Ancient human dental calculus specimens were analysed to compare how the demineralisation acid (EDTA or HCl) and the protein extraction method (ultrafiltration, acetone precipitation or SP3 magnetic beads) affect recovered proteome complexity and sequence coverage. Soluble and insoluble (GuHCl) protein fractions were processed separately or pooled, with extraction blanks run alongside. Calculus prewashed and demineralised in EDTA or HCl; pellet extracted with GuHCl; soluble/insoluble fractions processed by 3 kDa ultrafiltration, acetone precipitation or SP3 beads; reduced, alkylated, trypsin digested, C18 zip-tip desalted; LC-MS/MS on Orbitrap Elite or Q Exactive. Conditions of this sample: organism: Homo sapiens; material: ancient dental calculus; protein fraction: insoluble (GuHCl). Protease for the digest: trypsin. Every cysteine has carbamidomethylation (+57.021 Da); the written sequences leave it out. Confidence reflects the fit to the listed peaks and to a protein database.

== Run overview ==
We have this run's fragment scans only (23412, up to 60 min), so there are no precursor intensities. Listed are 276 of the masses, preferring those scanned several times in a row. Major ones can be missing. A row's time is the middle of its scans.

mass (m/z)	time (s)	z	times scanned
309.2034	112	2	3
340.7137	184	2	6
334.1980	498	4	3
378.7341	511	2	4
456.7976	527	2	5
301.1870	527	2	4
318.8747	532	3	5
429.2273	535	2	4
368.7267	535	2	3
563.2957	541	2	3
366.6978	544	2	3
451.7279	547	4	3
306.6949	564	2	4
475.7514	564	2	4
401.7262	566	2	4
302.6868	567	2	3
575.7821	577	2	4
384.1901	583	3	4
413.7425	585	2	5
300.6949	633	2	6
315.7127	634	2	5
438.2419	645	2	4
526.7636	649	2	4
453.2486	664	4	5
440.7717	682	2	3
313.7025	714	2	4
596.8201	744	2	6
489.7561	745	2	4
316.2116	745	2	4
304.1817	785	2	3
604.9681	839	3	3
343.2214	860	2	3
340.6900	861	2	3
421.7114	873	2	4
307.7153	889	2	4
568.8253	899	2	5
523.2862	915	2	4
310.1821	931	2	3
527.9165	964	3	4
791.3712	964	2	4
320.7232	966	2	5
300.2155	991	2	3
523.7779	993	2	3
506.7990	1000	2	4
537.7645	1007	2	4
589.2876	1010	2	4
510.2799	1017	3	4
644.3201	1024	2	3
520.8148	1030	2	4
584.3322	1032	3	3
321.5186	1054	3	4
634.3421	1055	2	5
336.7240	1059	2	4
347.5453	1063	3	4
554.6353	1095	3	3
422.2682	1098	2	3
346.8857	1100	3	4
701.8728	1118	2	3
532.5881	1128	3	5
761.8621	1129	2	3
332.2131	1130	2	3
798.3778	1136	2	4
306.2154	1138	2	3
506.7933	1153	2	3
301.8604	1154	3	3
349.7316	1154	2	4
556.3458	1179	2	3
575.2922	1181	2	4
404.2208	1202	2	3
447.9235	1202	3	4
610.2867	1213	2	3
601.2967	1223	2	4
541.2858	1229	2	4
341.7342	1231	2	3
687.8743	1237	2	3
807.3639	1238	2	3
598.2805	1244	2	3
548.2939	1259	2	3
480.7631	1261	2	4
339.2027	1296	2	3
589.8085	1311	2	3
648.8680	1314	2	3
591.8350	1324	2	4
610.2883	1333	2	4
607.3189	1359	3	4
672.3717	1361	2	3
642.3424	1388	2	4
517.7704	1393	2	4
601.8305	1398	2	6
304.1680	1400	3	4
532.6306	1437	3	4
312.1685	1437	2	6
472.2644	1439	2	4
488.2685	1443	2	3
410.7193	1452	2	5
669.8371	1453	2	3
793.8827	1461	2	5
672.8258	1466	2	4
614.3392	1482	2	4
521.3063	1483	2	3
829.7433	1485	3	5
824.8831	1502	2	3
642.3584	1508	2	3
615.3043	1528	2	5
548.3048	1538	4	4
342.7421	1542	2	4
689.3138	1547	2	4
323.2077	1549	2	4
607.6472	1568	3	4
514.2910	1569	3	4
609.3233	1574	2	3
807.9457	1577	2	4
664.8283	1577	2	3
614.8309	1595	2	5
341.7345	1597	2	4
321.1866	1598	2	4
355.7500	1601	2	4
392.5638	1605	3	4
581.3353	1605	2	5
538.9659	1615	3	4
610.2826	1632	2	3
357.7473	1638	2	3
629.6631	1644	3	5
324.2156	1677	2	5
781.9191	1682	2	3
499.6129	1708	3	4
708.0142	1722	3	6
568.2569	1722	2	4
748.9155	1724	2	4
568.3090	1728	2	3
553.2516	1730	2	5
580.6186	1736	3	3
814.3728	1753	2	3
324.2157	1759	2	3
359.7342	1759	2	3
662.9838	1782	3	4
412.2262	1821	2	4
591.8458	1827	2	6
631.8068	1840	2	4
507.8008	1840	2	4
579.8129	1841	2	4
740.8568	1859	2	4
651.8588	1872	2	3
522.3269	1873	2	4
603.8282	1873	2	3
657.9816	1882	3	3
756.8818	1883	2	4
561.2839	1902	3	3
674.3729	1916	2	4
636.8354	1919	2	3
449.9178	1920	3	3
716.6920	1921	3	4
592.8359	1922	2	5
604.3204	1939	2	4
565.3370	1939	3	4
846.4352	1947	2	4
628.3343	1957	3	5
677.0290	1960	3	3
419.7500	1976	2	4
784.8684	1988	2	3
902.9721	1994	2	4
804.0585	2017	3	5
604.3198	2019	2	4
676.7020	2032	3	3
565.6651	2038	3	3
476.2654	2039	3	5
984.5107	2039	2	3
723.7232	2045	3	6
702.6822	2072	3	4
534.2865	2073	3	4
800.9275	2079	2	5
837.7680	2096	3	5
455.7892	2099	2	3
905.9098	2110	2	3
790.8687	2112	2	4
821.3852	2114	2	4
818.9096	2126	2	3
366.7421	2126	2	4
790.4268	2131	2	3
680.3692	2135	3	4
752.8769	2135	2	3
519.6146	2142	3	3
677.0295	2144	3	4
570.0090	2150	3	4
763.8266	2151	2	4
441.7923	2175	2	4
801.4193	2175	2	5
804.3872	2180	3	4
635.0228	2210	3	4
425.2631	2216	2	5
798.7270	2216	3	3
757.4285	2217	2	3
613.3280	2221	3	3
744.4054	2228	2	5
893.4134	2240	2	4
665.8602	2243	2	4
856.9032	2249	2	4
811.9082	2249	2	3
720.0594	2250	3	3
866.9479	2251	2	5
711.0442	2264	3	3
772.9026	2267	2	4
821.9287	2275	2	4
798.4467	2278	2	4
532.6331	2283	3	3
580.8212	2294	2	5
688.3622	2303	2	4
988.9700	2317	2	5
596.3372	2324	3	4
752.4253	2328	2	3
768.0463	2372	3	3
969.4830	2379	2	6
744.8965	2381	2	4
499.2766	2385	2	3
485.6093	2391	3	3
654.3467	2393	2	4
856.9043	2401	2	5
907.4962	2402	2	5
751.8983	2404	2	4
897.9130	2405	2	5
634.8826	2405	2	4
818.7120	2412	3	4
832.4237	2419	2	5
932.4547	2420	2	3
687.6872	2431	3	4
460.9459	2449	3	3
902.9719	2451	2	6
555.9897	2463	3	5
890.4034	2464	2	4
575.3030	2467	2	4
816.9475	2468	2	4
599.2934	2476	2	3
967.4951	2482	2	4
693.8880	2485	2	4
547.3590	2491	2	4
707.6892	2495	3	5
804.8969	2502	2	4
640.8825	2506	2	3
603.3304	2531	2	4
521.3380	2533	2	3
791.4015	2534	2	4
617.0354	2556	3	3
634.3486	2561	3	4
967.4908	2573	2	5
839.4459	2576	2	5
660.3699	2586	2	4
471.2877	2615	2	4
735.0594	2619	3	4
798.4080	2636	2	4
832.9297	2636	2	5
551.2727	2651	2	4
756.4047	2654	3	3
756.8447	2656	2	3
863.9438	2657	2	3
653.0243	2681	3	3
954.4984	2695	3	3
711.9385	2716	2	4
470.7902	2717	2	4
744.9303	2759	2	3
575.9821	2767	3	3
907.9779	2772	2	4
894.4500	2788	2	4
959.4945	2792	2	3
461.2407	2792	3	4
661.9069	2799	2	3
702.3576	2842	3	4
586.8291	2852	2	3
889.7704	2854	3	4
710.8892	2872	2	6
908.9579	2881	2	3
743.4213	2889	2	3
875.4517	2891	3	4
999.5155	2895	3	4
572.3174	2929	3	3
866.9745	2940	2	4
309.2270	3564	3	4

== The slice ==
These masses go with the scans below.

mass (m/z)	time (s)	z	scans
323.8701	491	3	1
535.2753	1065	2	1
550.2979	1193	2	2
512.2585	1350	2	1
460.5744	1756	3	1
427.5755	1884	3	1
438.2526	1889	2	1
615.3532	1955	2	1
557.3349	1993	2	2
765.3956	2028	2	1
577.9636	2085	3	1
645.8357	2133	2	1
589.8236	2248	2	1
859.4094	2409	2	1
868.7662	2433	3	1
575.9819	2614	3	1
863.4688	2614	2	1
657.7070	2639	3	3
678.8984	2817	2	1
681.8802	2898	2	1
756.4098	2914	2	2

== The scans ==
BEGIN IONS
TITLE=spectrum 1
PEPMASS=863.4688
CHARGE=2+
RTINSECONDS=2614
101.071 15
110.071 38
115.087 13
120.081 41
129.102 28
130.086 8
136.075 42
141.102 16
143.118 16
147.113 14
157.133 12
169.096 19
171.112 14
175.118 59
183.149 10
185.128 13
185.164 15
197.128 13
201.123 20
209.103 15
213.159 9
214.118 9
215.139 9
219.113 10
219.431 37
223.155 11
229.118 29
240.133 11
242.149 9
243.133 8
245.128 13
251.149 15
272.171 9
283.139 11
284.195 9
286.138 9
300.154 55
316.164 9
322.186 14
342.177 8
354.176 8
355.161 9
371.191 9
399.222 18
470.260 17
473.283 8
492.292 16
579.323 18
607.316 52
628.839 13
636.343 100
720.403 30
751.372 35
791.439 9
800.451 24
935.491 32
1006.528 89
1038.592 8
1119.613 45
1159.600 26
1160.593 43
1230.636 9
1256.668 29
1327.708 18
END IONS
Fragment annotation: y1 = 175.118 | y5 = 473.283 | y6 = 636.343 | y7 = 751.372 | y9 = 935.491 | y10 = 1006.528 | y11 = 1119.613 | y12 = 1256.668 | y12(2+) = 628.839 | y13 = 1327.708 | b2 = 229.118 | b3 = 300.154 | b4 = 399.222 | b5 = 470.260 | b6 = 607.316 | b7 = 720.403 | b8 = 791.439 | a2 = 201.123 | a6 = 579.323 | internal-AV-CO = 143.118 | internal-LA-CO = 157.133 | internal-AV = 171.112 | internal-LA = 185.128 | internal-AH = 209.103 | internal-HI-CO = 223.155 | internal-AVA = 242.149 | internal-HI = 251.149 | internal-LAV = 284.195 | internal-AHI = 322.186 | internal-AALD = 371.191 | H immonium = 110.071 | Y immonium = 136.075
Ranking:
1) DLAVAHIAALDYLAGGR, firm, 99%

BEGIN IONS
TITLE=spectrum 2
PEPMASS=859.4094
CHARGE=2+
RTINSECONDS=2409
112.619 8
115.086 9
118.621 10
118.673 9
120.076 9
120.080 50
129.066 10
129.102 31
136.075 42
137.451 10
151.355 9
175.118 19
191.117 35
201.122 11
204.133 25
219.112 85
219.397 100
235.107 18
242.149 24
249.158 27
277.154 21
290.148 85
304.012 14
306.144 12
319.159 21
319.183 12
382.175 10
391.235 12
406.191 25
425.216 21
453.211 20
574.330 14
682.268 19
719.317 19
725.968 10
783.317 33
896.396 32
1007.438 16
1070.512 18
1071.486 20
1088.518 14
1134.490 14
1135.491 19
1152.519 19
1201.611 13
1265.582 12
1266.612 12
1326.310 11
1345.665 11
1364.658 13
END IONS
Fragment annotation: y2 = 204.133 | y3 = 319.159 | y4 = 406.191 | y6 = 682.268 | y7 = 783.317 | y8 = 896.396 | y10 = 1152.519 | b2 = 219.112 | b3 = 290.148 | b4 = 453.211 | y1-H2O = 129.102 | y7-CH4SO = 719.317 | y9-NH3 = 1007.438 | y10-CH4SO = 1088.518 | y10-NH3 = 1135.491 | y12-CH4SO = 1364.658 | a2 = 191.117 | a4 = 425.216 | internal-AY = 235.107 | internal-LQ = 242.149 | internal-YL-CO = 249.158 | internal-YL = 277.154 | internal-AAY = 306.144 | F immonium = 120.080 | Y immonium = 136.075
Ranking:
1) FAAYLQQLTM(ox)ESN(deam)GK, firm, 99%

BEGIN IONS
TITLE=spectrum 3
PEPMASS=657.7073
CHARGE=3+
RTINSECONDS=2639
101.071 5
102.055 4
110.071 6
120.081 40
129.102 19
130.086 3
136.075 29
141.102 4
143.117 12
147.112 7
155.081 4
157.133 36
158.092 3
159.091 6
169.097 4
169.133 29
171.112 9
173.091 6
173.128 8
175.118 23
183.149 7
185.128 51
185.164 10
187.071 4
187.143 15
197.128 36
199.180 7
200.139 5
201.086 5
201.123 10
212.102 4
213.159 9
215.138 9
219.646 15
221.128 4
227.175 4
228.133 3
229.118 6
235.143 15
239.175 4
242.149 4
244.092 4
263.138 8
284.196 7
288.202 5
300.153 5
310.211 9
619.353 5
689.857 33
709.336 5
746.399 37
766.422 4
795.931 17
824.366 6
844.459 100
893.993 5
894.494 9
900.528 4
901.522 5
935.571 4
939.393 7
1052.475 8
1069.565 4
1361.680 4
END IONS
Fragment annotation: y1 = 175.118 | y2 = 288.202 | y5 = 619.353 | y6 = 766.422 | y11(2+) = 689.857 | y12(2+) = 746.399 | y13(2+) = 795.931 | y14(2+) = 844.459 | y15(2+) = 893.993 | b2 = 185.128 | b3 = 284.196 | y1-NH3 = 158.092 | y11-NH3 = 1361.680 | a2 = 157.133 | internal-VP-CO = 169.133 | internal-IV-CO = 185.164 | internal-VP = 197.128 | internal-IV = 213.159 | internal-IVP = 310.211 | E immonium = 102.055 | F immonium = 120.081 | Y immonium = 136.075 | y15(2+) iso1 = 894.494
Ranking:
1) AIVPVLPTRED(me)FPYAIR, speculative, 35%
2) AIVPVLPTR(me)EDFPYAIR, speculative, 15%
3) ALVPVLPTR(me)EDFPYAIR, speculative, 15%
4) AIVPVLPTRE(me)DFPYAIR, speculative, 15%

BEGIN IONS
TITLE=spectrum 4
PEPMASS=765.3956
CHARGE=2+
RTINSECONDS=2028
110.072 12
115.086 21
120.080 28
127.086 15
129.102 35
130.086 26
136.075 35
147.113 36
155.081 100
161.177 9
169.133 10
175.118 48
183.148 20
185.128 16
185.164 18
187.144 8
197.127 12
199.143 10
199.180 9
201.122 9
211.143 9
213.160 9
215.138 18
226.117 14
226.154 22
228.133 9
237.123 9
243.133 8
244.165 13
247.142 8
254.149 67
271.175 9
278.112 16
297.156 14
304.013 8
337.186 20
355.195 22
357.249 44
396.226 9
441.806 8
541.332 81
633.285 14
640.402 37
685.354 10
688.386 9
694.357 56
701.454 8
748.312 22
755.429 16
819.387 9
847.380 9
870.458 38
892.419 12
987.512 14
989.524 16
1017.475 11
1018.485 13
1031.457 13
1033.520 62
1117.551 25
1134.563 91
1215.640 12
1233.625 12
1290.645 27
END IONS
Fragment annotation: y1 = 147.113 | y3 = 357.249 | y5 = 541.332 | y6 = 640.402 | y7 = 755.429 | y8 = 870.458 | y9 = 1033.520 | y10 = 1134.563 | y11 = 1233.625 | y12 = 1290.645 | y13(2+) = 694.357 | b4 = 297.156 | b5 = 396.226 | y1-H2O = 129.102 | y1-NH3 = 130.086 | y13-H2O(2+) = 685.354 | a2 = 115.086 | internal-PG-CO = 127.086 | internal-PG = 155.081 | internal-VP-CO = 169.133 | internal-PL-CO = 183.148 | internal-VP = 197.127 | internal-VT = 201.122 | internal-PL = 211.143 | internal-APG = 226.117 | internal-PGV = 254.149 | internal-PGVT = 355.195 | internal-PGVTYD = 633.285 | Y immonium = 136.075
Ranking:
1) AAPGVTYDDVPSPLK, firm, 99%

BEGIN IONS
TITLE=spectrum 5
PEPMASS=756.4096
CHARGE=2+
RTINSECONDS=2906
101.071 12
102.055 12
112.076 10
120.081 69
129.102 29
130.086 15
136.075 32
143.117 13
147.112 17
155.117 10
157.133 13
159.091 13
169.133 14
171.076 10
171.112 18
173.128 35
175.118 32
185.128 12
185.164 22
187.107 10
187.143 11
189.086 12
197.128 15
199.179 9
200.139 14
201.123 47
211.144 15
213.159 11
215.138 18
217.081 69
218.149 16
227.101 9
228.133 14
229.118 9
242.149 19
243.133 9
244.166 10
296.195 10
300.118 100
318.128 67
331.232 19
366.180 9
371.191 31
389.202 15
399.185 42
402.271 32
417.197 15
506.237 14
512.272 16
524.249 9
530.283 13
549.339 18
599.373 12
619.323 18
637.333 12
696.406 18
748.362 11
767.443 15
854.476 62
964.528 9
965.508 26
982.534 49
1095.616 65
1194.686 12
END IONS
Fragment annotation: y1 = 147.112 | y2 = 218.149 | y3 = 331.232 | y4 = 402.271 | y5 = 549.339 | y6 = 696.406 | y7 = 767.443 | y8 = 854.476 | y9 = 982.534 | y10 = 1095.616 | y11 = 1194.686 | b2 = 217.081 | b3 = 318.128 | b4 = 417.197 | b5 = 530.283 | y1-H2O = 129.102 | y1-NH3 = 130.086 | y2-H2O = 200.139 | y2-NH3 = 201.123 | y9-H2O = 964.528 | y9-NH3 = 965.508 | b3-H2O = 300.118 | b4-H2O = 399.185 | b5-H2O = 512.272 | a2 = 189.086 | a4 = 389.202 | internal-AL-CO = 157.133 | internal-AL = 185.128 | internal-VL-CO = 185.164 | internal-VL = 213.159 | internal-LQ = 242.149 | internal-AFF = 366.180 | Q immonium = 101.071 | F immonium = 120.081
Ranking:
1) TN(deam)TVLQSAFFALAK, firm, 98%

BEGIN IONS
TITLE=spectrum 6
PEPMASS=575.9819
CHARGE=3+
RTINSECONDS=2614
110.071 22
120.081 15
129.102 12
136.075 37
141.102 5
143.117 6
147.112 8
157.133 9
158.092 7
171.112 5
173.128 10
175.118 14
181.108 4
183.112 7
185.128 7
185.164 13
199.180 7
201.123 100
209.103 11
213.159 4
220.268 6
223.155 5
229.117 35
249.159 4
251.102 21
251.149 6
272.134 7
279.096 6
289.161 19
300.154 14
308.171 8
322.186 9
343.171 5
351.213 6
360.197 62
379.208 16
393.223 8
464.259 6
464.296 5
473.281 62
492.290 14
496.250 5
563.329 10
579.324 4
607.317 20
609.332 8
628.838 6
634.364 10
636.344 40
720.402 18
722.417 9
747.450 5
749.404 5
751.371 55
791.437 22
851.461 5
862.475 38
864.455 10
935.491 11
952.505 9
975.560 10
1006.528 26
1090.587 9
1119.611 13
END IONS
Same neutral mass as scan 1, in a different charge state and at about the same time. The peaks in common include scan 1's y1, y5, y6, y7, y9, y10, y11 and y12(2+).
Fragment annotation: y1 = 175.118 | y3 = 289.161 | y4 = 360.197 | y5 = 473.281 | y6 = 636.344 | y7 = 751.371 | y8 = 864.455 | y9 = 935.491 | y10 = 1006.528 | y11 = 1119.611 | y12(2+) = 628.838 | y15(2+) = 749.404 | b2 = 229.117 | b3 = 300.154 | b6 = 607.317 | b7 = 720.402 | b8 = 791.437 | b9 = 862.475 | b10 = 975.560 | b11 = 1090.587 | y1-NH3 = 158.092 | y3-NH3 = 272.134 | y4-NH3 = 343.171 | a2 = 201.123 | a6 = 579.324 | internal-AV-CO = 143.117 | internal-LA-CO = 157.133 | internal-AV = 171.112 | internal-AH-CO = 181.108 | internal-LA = 185.128 | internal-AH = 209.103 | internal-HI-CO = 223.155 | internal-DY-CO = 251.102 | internal-HI = 251.149 | internal-DY = 279.096 | internal-VAH = 308.171 | internal-AHI = 322.186 | internal-AVAH = 379.208 | internal-AHIA = 393.223 | H immonium = 110.071 | Y immonium = 136.075
Ranking:
1) DLAVAHIAALDYLAGGR, firm, 99%

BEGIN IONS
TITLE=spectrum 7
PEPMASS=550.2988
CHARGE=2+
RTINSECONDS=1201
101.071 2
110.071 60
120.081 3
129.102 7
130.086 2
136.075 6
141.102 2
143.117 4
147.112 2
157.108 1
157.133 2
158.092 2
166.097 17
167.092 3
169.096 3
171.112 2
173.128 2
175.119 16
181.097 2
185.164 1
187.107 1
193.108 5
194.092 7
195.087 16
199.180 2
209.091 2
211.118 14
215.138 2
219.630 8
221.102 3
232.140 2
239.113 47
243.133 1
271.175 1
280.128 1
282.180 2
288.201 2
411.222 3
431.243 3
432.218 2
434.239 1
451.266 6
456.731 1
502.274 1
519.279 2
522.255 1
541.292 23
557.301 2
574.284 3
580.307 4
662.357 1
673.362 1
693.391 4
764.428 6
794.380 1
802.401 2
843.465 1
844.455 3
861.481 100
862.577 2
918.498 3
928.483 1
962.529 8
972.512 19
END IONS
Fragment annotation: y1 = 175.119 | y2 = 288.201 | y3 = 451.266 | y4 = 580.307 | y5 = 693.391 | y6 = 764.428 | y7 = 861.481 | y7(2+) = 431.243 | y8 = 962.529 | b2 = 239.113 | y1-H2O = 157.108 | y1-NH3 = 158.092 | y2-NH3 = 271.175 | y3-NH3 = 434.239 | y7-H2O = 843.465 | y7-NH3 = 844.455 | b2-H2O = 221.102 | b5-H2O = 502.274 | b7-H2O = 794.380 | a2 = 211.118 | p-H2O(2+) = 541.292 | internal-PA-CO = 141.102 | internal-PA = 169.096 | internal-IE-CO = 215.138 | internal-IE = 243.133 | internal-PAI = 282.180 | internal-PAIE = 411.222 | internal-IEYL = 519.279 | internal-PAIEY = 574.284 | H immonium = 110.071 | Y immonium = 136.075
Ranking:
1) HTPAIEYLR, firm, 99%

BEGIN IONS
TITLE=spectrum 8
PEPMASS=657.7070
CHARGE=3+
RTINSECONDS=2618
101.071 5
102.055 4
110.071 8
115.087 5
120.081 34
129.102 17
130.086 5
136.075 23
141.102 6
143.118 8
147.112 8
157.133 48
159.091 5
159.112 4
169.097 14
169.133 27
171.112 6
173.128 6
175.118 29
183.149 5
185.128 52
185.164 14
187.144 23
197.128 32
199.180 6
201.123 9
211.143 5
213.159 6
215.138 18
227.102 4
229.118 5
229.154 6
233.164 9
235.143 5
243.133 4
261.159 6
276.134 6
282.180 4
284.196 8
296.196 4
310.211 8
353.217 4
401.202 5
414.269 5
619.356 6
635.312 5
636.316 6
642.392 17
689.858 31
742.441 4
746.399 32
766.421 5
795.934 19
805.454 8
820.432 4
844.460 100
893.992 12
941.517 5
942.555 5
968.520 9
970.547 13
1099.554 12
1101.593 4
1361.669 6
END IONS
Fragment annotation: y1 = 175.118 | y5 = 619.356 | y6 = 766.421 | y11(2+) = 689.858 | y12(2+) = 746.399 | y13(2+) = 795.934 | y14(2+) = 844.460 | y15(2+) = 893.992 | b2 = 185.128 | b3 = 284.196 | y11-NH3 = 1361.669 | a2 = 157.133 | internal-VP-CO = 169.133 | internal-LP-CO = 183.149 | internal-IV-CO = 185.164 | internal-VP = 197.128 | internal-LP = 211.143 | internal-IV = 213.159 | internal-VPV = 296.196 | internal-IVP = 310.211 | E immonium = 102.055 | F immonium = 120.081 | Y immonium = 136.075
Ranking:
1) AIVPVLPTRED(me)FPYAIR, speculative, 35%
2) AIVPVLPTR(me)EDFPYAIR, speculative, 15%
3) AIVPVLPTRE(me)DFPYAIR, speculative, 15%
4) ALVPVLPTRE(me)DFPYAIR, speculative, 15%

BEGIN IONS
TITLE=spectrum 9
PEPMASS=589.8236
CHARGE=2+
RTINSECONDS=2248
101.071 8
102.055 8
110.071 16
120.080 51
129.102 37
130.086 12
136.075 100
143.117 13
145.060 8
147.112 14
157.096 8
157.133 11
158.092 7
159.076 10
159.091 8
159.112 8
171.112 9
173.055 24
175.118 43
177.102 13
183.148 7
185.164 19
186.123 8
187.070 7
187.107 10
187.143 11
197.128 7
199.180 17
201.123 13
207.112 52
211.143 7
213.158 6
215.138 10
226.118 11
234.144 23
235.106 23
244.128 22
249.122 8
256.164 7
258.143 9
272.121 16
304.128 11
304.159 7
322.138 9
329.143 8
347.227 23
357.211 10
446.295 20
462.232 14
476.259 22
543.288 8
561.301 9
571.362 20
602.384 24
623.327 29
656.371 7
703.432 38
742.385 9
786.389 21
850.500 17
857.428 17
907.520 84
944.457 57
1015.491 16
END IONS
Fragment annotation: y1 = 147.112 | y2 = 234.144 | y3 = 347.227 | y4 = 446.295 | y6 = 602.384 | y7 = 703.432 | y8 = 850.500 | y9 = 907.520 | b2 = 173.055 | b3 = 272.121 | b4 = 329.143 | y1-H2O = 129.102 | y1-NH3 = 130.086 | a2 = 145.060 | a3 = 244.128 | internal-GVV = 256.164 | internal-TGV = 258.143 | internal-TGVV = 357.211 | F immonium = 120.080
Ranking:
1) DGVGFTGVVLSK, firm, 99%

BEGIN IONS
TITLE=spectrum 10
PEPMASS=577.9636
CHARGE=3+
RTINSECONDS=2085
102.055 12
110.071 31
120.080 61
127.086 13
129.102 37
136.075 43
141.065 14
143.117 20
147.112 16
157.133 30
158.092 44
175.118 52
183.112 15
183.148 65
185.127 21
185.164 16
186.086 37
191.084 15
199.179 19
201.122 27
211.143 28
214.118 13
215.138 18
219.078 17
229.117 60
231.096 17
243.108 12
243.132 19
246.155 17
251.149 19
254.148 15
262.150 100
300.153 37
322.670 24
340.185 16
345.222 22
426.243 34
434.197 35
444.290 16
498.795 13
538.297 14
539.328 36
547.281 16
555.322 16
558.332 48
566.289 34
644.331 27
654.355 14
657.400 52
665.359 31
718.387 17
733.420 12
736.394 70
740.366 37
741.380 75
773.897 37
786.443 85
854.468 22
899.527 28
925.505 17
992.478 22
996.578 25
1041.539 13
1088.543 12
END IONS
Fragment annotation: y1 = 175.118 | y2 = 262.150 | y4 = 434.197 | y5 = 547.281 | y6 = 644.331 | y6(2+) = 322.670 | y10 = 992.478 | y15(2+) = 773.897 | b2 = 186.086 | b3 = 243.108 | b11 = 1088.543 | a2 = 158.092 | F immonium = 120.080
Ranking:
1) NAGILRDFGGSPIGN(deam)SR, firm, 98%

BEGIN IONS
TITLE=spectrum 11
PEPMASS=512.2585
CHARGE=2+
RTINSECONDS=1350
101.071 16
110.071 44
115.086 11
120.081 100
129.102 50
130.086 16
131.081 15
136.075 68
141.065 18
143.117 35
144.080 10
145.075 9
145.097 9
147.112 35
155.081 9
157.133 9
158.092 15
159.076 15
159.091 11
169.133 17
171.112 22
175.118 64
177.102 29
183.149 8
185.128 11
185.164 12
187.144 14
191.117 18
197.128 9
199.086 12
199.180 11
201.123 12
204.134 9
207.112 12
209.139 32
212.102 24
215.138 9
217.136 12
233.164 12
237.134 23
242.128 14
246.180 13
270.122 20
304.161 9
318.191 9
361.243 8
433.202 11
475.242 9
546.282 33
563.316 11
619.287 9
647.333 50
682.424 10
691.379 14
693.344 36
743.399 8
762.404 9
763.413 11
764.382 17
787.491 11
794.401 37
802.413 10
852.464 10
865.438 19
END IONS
Fragment annotation: y1 = 175.118 | y2 = 304.161 | y3 = 433.202 | y4 = 546.282 | y5 = 647.333 | y6 = 794.401 | y7 = 865.438 | b2 = 159.076 | y1-NH3 = 158.092 | b2-H2O = 141.065 | b3-H2O = 212.102 | a2 = 131.081 | F immonium = 120.081
Ranking:
1) GTAFTLEER, firm, 99%

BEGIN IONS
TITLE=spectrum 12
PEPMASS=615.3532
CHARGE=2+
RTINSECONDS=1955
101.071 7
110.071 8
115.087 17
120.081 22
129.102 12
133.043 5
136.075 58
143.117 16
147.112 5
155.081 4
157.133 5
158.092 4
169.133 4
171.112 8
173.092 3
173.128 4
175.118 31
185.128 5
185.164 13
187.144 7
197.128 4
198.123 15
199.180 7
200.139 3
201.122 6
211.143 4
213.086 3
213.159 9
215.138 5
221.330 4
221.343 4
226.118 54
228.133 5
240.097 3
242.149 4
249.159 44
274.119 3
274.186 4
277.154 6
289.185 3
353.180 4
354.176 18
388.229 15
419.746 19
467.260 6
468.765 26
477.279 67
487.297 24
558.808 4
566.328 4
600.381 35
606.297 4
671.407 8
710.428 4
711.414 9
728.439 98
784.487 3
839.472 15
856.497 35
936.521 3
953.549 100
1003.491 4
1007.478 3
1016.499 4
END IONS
Fragment annotation: no assignments
Ranking: no peptide assigned

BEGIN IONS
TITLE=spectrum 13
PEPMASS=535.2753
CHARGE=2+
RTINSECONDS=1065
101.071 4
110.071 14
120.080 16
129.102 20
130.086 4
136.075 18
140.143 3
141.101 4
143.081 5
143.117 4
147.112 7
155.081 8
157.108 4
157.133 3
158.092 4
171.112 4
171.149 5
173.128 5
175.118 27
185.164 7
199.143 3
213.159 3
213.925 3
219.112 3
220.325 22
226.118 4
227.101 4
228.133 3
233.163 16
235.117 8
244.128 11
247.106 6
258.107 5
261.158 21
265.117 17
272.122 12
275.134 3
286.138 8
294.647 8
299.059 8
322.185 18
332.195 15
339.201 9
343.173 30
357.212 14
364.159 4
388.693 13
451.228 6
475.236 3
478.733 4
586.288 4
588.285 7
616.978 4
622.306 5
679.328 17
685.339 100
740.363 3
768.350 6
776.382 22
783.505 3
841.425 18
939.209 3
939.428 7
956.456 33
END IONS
Fragment annotation: y1 = 175.118 | y2 = 322.185 | y3 = 451.228 | y4 = 588.285 | y4(2+) = 294.647 | y5 = 685.339 | y5(2+) = 343.173 | y7 = 841.425 | y8 = 956.456 | y8(2+) = 478.733 | b3 = 286.138 | y1-H2O = 157.108 | y1-NH3 = 158.092 | y8-NH3 = 939.428 | internal-PH = 235.117 | internal-DGV = 272.122 | internal-PHE = 364.159 | H immonium = 110.071 | F immonium = 120.080
Ranking:
1) IDGVPHEFR, firm, 99%

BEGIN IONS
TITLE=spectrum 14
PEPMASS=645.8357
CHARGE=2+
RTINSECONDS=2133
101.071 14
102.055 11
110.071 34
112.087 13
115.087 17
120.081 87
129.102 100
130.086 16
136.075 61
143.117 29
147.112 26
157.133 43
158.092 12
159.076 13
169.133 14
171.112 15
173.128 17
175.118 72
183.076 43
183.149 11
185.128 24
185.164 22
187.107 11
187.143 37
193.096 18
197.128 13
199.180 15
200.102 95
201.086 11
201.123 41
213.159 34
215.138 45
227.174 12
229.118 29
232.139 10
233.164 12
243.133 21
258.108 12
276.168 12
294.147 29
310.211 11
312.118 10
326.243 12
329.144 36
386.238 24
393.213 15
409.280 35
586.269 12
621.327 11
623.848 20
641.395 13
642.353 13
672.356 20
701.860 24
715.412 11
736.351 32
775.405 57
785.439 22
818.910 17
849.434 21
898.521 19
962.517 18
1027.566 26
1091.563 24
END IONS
Fragment annotation: y1 = 147.112 | y2 = 294.147 | y3 = 393.213 | y5 = 621.327 | y6 = 736.351 | y7 = 849.434 | y8 = 962.517 | y9 = 1091.563 | b2 = 200.102 | b3 = 329.144 | y1-H2O = 129.102 | y1-NH3 = 130.086 | y6-CH4SO = 672.356 | y7-CH4SO = 785.439 | y8-CH4SO = 898.521 | y9-CH4SO = 1027.566 | b2-NH3 = 183.076 | b3-NH3 = 312.118 | Q immonium = 101.071 | E immonium = 102.055
Ranking:
1) AQELIDN(deam)IVM(ox)K, good, 95%

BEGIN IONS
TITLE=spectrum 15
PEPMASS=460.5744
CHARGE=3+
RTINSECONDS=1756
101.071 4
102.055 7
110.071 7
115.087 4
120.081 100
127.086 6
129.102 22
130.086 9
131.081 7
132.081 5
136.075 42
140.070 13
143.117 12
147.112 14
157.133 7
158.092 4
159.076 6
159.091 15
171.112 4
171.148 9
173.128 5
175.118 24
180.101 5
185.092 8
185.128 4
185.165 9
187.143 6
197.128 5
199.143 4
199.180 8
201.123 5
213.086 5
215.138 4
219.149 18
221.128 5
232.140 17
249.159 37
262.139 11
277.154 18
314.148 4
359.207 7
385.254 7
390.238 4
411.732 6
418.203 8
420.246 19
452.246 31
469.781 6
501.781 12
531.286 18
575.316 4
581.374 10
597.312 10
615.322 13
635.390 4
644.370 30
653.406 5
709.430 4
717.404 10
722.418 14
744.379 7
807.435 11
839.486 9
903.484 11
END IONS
Fragment annotation: y1 = 147.112 | y6 = 717.404 | y6(2+) = 359.207 | y7 = 903.484 | y7(2+) = 452.246 | y8(2+) = 501.781 | y9(2+) = 575.316 | y1-H2O = 129.102 | y1-NH3 = 130.086 | y6-CH4SO = 653.406 | y7-CH4SO = 839.486 | y7-CH4SO(2+) = 420.246 | y8-CH4SO(2+) = 469.781 | b2-H2O = 213.086 | a1 = 102.055 | F immonium = 120.081 | W immonium = 159.091
Ranking:
1) ETFVWGRPM(ox)IK, tentative, 60%
2) anything else, tentative, 40%

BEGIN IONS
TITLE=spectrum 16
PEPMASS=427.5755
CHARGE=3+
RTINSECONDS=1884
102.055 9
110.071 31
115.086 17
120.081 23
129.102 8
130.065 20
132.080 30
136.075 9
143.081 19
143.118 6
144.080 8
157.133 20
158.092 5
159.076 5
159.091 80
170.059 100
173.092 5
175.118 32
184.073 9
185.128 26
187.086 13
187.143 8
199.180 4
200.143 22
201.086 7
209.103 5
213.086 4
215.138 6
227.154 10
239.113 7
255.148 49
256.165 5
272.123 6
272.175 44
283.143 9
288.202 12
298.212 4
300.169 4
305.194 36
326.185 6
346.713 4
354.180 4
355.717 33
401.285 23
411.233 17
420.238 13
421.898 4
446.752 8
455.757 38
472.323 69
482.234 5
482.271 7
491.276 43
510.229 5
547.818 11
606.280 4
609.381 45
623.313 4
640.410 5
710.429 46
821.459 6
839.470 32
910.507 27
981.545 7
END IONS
Fragment annotation: y1 = 175.118 | y2 = 288.202 | y3 = 401.285 | y4 = 472.323 | y5 = 609.381 | y5(2+) = 305.194 | y6 = 710.429 | y6(2+) = 355.717 | y7 = 839.470 | y7(2+) = 420.238 | y8 = 910.507 | y8(2+) = 455.757 | y9 = 981.545 | y9(2+) = 491.276 | y10(2+) = 547.818 | b2 = 300.169 | y1-NH3 = 158.092 | y6-H2O(2+) = 346.713 | y7-H2O = 821.459 | y7-H2O(2+) = 411.233 | y8-H2O(2+) = 446.752 | y9-H2O(2+) = 482.271 | a2 = 272.175 | p-NH3(3+) = 421.898 | internal-AA-CO = 115.086 | internal-AA = 143.081 | internal-LA-CO = 157.133 | internal-AE-CO = 173.092 | internal-LA = 185.128 | internal-AE = 201.086 | internal-HA = 209.103 | internal-TH = 239.113 | internal-LAA = 256.165 | internal-AAE = 272.123 | internal-ALL = 298.212 | E immonium = 102.055 | H immonium = 110.071 | W immonium = 159.091
Ranking:
1) WLAAETHALLR, firm, 99%

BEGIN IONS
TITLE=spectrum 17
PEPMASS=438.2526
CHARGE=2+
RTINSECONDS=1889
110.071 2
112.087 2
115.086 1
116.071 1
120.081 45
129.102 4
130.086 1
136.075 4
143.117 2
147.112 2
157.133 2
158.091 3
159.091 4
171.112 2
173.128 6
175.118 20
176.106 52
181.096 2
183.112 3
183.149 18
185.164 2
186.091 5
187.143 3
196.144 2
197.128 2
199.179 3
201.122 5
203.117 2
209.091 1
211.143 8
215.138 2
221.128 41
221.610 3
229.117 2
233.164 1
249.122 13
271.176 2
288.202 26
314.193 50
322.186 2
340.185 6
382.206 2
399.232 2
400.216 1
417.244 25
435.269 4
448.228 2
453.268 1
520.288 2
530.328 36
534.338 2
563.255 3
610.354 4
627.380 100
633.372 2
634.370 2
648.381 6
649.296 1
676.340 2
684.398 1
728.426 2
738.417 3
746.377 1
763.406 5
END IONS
Fragment annotation: y1 = 175.118 | y2 = 288.202 | y3 = 417.244 | y4 = 530.328 | y5 = 627.380 | y5(2+) = 314.193 | y6 = 728.426 | b2 = 249.122 | y1-NH3 = 158.091 | y2-NH3 = 271.176 | y3-H2O = 399.232 | y3-NH3 = 400.216 | y5-NH3 = 610.354 | a2 = 221.128 | internal-PL-CO = 183.149 | internal-PL = 211.143 | internal-PLE = 340.185 | internal-PLEL = 453.268 | R-NH3 immonium = 112.087 | F immonium = 120.081
Ranking:
1) FTPLELR, firm, 98%

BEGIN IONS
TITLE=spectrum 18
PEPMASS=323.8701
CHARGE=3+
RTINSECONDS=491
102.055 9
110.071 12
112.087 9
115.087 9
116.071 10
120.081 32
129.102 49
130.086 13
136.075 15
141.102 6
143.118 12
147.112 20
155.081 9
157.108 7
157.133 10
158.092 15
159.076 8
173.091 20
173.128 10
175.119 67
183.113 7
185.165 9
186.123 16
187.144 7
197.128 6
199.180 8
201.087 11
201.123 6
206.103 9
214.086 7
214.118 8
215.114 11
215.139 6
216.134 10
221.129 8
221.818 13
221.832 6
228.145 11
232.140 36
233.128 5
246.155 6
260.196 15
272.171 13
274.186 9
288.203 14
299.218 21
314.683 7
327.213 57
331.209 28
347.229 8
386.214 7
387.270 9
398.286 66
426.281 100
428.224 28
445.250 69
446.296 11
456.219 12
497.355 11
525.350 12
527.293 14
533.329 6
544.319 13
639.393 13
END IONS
Fragment annotation: y1 = 175.119 | y2 = 232.140 | y3 = 331.209 | y4 = 445.250 | y5 = 544.319 | b2 = 228.145 | b3 = 327.213 | b4 = 426.281 | b5 = 525.350 | b6 = 639.393 | y1-H2O = 157.108 | y1-NH3 = 158.092 | y2-NH3 = 215.114 | y4-NH3 = 428.224 | y5-NH3 = 527.293 | a3 = 299.218 | a4 = 398.286 | a5 = 497.355 | internal-VN-CO = 186.123 | internal-VN = 214.118 | R-NH3 immonium = 112.087
Ranking:
1) RAVVVNVGR, firm, 99%

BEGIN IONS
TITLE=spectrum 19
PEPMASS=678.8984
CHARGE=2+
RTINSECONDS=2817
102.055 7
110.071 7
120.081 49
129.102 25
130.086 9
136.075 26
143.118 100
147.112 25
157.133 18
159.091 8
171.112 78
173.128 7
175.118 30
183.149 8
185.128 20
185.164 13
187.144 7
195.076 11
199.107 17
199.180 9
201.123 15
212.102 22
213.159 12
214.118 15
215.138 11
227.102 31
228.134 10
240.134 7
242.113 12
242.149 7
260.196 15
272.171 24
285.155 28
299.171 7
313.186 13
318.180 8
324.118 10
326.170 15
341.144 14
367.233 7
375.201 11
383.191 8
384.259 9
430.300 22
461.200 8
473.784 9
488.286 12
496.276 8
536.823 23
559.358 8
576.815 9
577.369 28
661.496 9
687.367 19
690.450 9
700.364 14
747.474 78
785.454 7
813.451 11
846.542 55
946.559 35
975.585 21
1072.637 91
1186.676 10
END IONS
Fragment annotation: y1 = 147.112 | y2 = 260.196 | y4 = 430.300 | y5 = 577.369 | y6 = 690.450 | y7 = 747.474 | y8 = 846.542 | y9 = 975.585 | y10 = 1072.637 | y10(2+) = 536.823 | y11 = 1186.676 | b2 = 171.112 | b3 = 285.155 | y1-H2O = 129.102 | y1-NH3 = 130.086 | a2 = 143.118 | internal-PE-CO = 199.107 | internal-NP = 212.102 | internal-VN = 214.118 | internal-PE = 227.102 | internal-GIF = 318.180 | internal-PEV = 326.170 | internal-NPE = 341.144 | internal-GIFG = 375.201 | internal-PEVG = 383.191 | internal-PEVGI = 496.276 | E immonium = 102.055 | F immonium = 120.081
Ranking:
1) AVNPEVGIFGILK, firm, 99%

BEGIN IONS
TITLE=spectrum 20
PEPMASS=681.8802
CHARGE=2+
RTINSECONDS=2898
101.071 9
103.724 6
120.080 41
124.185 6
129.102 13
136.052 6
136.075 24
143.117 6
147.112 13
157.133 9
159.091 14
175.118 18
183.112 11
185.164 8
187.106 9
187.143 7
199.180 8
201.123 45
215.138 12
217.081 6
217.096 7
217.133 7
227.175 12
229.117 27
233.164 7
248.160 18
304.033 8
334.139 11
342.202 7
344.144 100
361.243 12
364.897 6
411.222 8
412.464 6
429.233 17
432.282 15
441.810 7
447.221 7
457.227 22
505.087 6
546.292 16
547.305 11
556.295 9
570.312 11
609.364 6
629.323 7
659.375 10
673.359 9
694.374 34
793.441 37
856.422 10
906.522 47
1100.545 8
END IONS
Fragment annotation: y1 = 147.112 | y5 = 547.305 | y6 = 694.374 | y7 = 793.441 | y8 = 906.522 | b2 = 229.117 | b3 = 344.144 | b4 = 457.227 | b5 = 570.312 | y1-H2O = 129.102 | a2 = 201.123 | a4 = 429.233 | p-NH3(2+) = 673.359 | internal-II-CO = 199.180 | internal-II = 227.175 | internal-DII = 342.202 | internal-VFEA = 447.221 | F immonium = 120.080
Ranking:
1) LDDIIVFEALSK, firm, 99%

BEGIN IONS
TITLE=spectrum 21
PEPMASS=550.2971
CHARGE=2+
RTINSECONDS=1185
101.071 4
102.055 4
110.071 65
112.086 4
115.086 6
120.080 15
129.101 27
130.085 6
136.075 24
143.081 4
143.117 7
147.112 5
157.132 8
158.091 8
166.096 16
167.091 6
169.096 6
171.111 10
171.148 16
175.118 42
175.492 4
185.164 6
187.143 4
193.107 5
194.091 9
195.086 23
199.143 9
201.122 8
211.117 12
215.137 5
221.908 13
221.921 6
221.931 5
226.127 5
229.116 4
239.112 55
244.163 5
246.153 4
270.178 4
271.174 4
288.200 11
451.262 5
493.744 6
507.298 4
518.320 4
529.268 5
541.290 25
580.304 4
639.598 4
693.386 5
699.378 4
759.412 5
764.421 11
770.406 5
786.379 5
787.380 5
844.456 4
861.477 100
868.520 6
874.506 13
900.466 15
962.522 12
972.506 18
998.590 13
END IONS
Same precursor as scan 7 and at about the same time. Recurring here: that scan's y1, y2, y3, y4, y5, y6, y7 and y8.
Fragment annotation: y1 = 175.118 | y2 = 288.200 | y3 = 451.262 | y4 = 580.304 | y5 = 693.386 | y6 = 764.421 | y7 = 861.477 | y8 = 962.522 | b2 = 239.112 | y1-NH3 = 158.091 | y2-NH3 = 271.174 | y7-NH3 = 844.456 | a2 = 211.117 | p-H2O(2+) = 541.290 | internal-PA = 169.096 | E immonium = 102.055 | H immonium = 110.071 | R-NH3 immonium = 112.086 | Y immonium = 136.075
Ranking:
1) HTPAIEYLR, firm, 99%

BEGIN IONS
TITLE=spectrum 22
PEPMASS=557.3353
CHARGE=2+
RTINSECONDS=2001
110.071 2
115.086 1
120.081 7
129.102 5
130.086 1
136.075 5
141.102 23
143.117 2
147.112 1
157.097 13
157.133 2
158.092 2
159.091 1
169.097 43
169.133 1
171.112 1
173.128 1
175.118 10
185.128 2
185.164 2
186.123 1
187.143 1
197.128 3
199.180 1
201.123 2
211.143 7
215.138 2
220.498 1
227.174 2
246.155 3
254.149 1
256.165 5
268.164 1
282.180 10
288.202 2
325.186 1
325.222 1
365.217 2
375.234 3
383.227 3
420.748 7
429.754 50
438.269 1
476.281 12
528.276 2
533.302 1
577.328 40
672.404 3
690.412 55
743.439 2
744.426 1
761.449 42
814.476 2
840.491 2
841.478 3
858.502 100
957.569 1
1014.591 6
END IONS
Fragment annotation: y1 = 175.118 | y2 = 288.202 | y3 = 375.234 | y4 = 476.281 | y5 = 577.328 | y6 = 690.412 | y7 = 761.449 | y8 = 858.502 | y8(2+) = 429.754 | y9 = 957.569 | y10 = 1014.591 | b2 = 157.097 | b3 = 256.165 | y1-NH3 = 158.092 | y6-H2O = 672.404 | y7-H2O = 743.439 | y7-NH3 = 744.426 | y8-H2O = 840.491 | y8-NH3 = 841.478 | y8-H2O(2+) = 420.748 | a2 = 129.102 | internal-PA-CO = 141.102 | internal-AL-CO = 157.133 | internal-PA = 169.097 | internal-VP-CO = 169.133 | internal-SL-CO = 173.128 | internal-AL = 185.128 | internal-LT-CO = 187.143 | internal-VP = 197.128 | internal-SL = 201.123 | internal-LT = 215.138 | internal-GVP = 254.149 | internal-VPA = 268.164 | internal-PAL = 282.180 | internal-GVPA = 325.186 | internal-PALT = 383.227
Ranking:
1) VGVPALTTSLR, firm, 99%

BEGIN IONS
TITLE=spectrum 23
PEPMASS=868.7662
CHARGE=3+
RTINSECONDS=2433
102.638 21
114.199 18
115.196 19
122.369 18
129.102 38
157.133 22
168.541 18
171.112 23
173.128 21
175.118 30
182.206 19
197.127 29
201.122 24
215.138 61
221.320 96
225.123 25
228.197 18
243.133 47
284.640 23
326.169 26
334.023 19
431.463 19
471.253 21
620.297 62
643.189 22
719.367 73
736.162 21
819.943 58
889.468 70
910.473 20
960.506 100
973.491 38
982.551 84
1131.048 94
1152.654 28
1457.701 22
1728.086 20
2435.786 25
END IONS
Fragment annotation: y1 = 175.118 | y6 = 620.297 | y7 = 719.367 | y9 = 889.468 | y10 = 960.506 | y19(2+) = 973.491 | y22(2+) = 1131.048 | b2 = 243.133 | b2-H2O = 225.123 | b3-H2O = 326.169 | a2 = 215.138 | internal-VA = 171.112 | internal-VT-CO = 173.128 | internal-VT = 201.122 | internal-KENV = 471.253
Ranking:
1) ELTPSMTADIDKENVAGIVTETGGR, good, 90%

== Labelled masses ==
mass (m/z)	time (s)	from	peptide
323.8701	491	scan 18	RAVVVNVGR
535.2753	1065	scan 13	IDGVPHEFR
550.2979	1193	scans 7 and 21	HTPAIEYLR
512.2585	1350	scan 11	GTAFTLEER
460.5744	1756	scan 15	ETFVWGRPM(ox)IK (uncertain)
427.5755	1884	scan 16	WLAAETHALLR
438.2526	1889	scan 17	FTPLELR
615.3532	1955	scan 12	unlabelled
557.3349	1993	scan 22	VGVPALTTSLR
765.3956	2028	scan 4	AAPGVTYDDVPSPLK
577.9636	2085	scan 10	NAGILRDFGGSPIGN(deam)SR
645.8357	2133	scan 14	AQELIDN(deam)IVM(ox)K
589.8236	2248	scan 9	DGVGFTGVVLSK
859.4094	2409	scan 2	FAAYLQQLTM(ox)ESN(deam)GK
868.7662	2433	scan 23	ELTPSMTADIDKENVAGIVTETGGR
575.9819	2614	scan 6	DLAVAHIAALDYLAGGR
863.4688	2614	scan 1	DLAVAHIAALDYLAGGR
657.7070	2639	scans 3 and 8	AIVPVLPTRED(me)FPYAIR (site uncertain)
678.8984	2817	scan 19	AVNPEVGIFGILK
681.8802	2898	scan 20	LDDIIVFEALSK
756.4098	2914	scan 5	TN(deam)TVLQSAFFALAK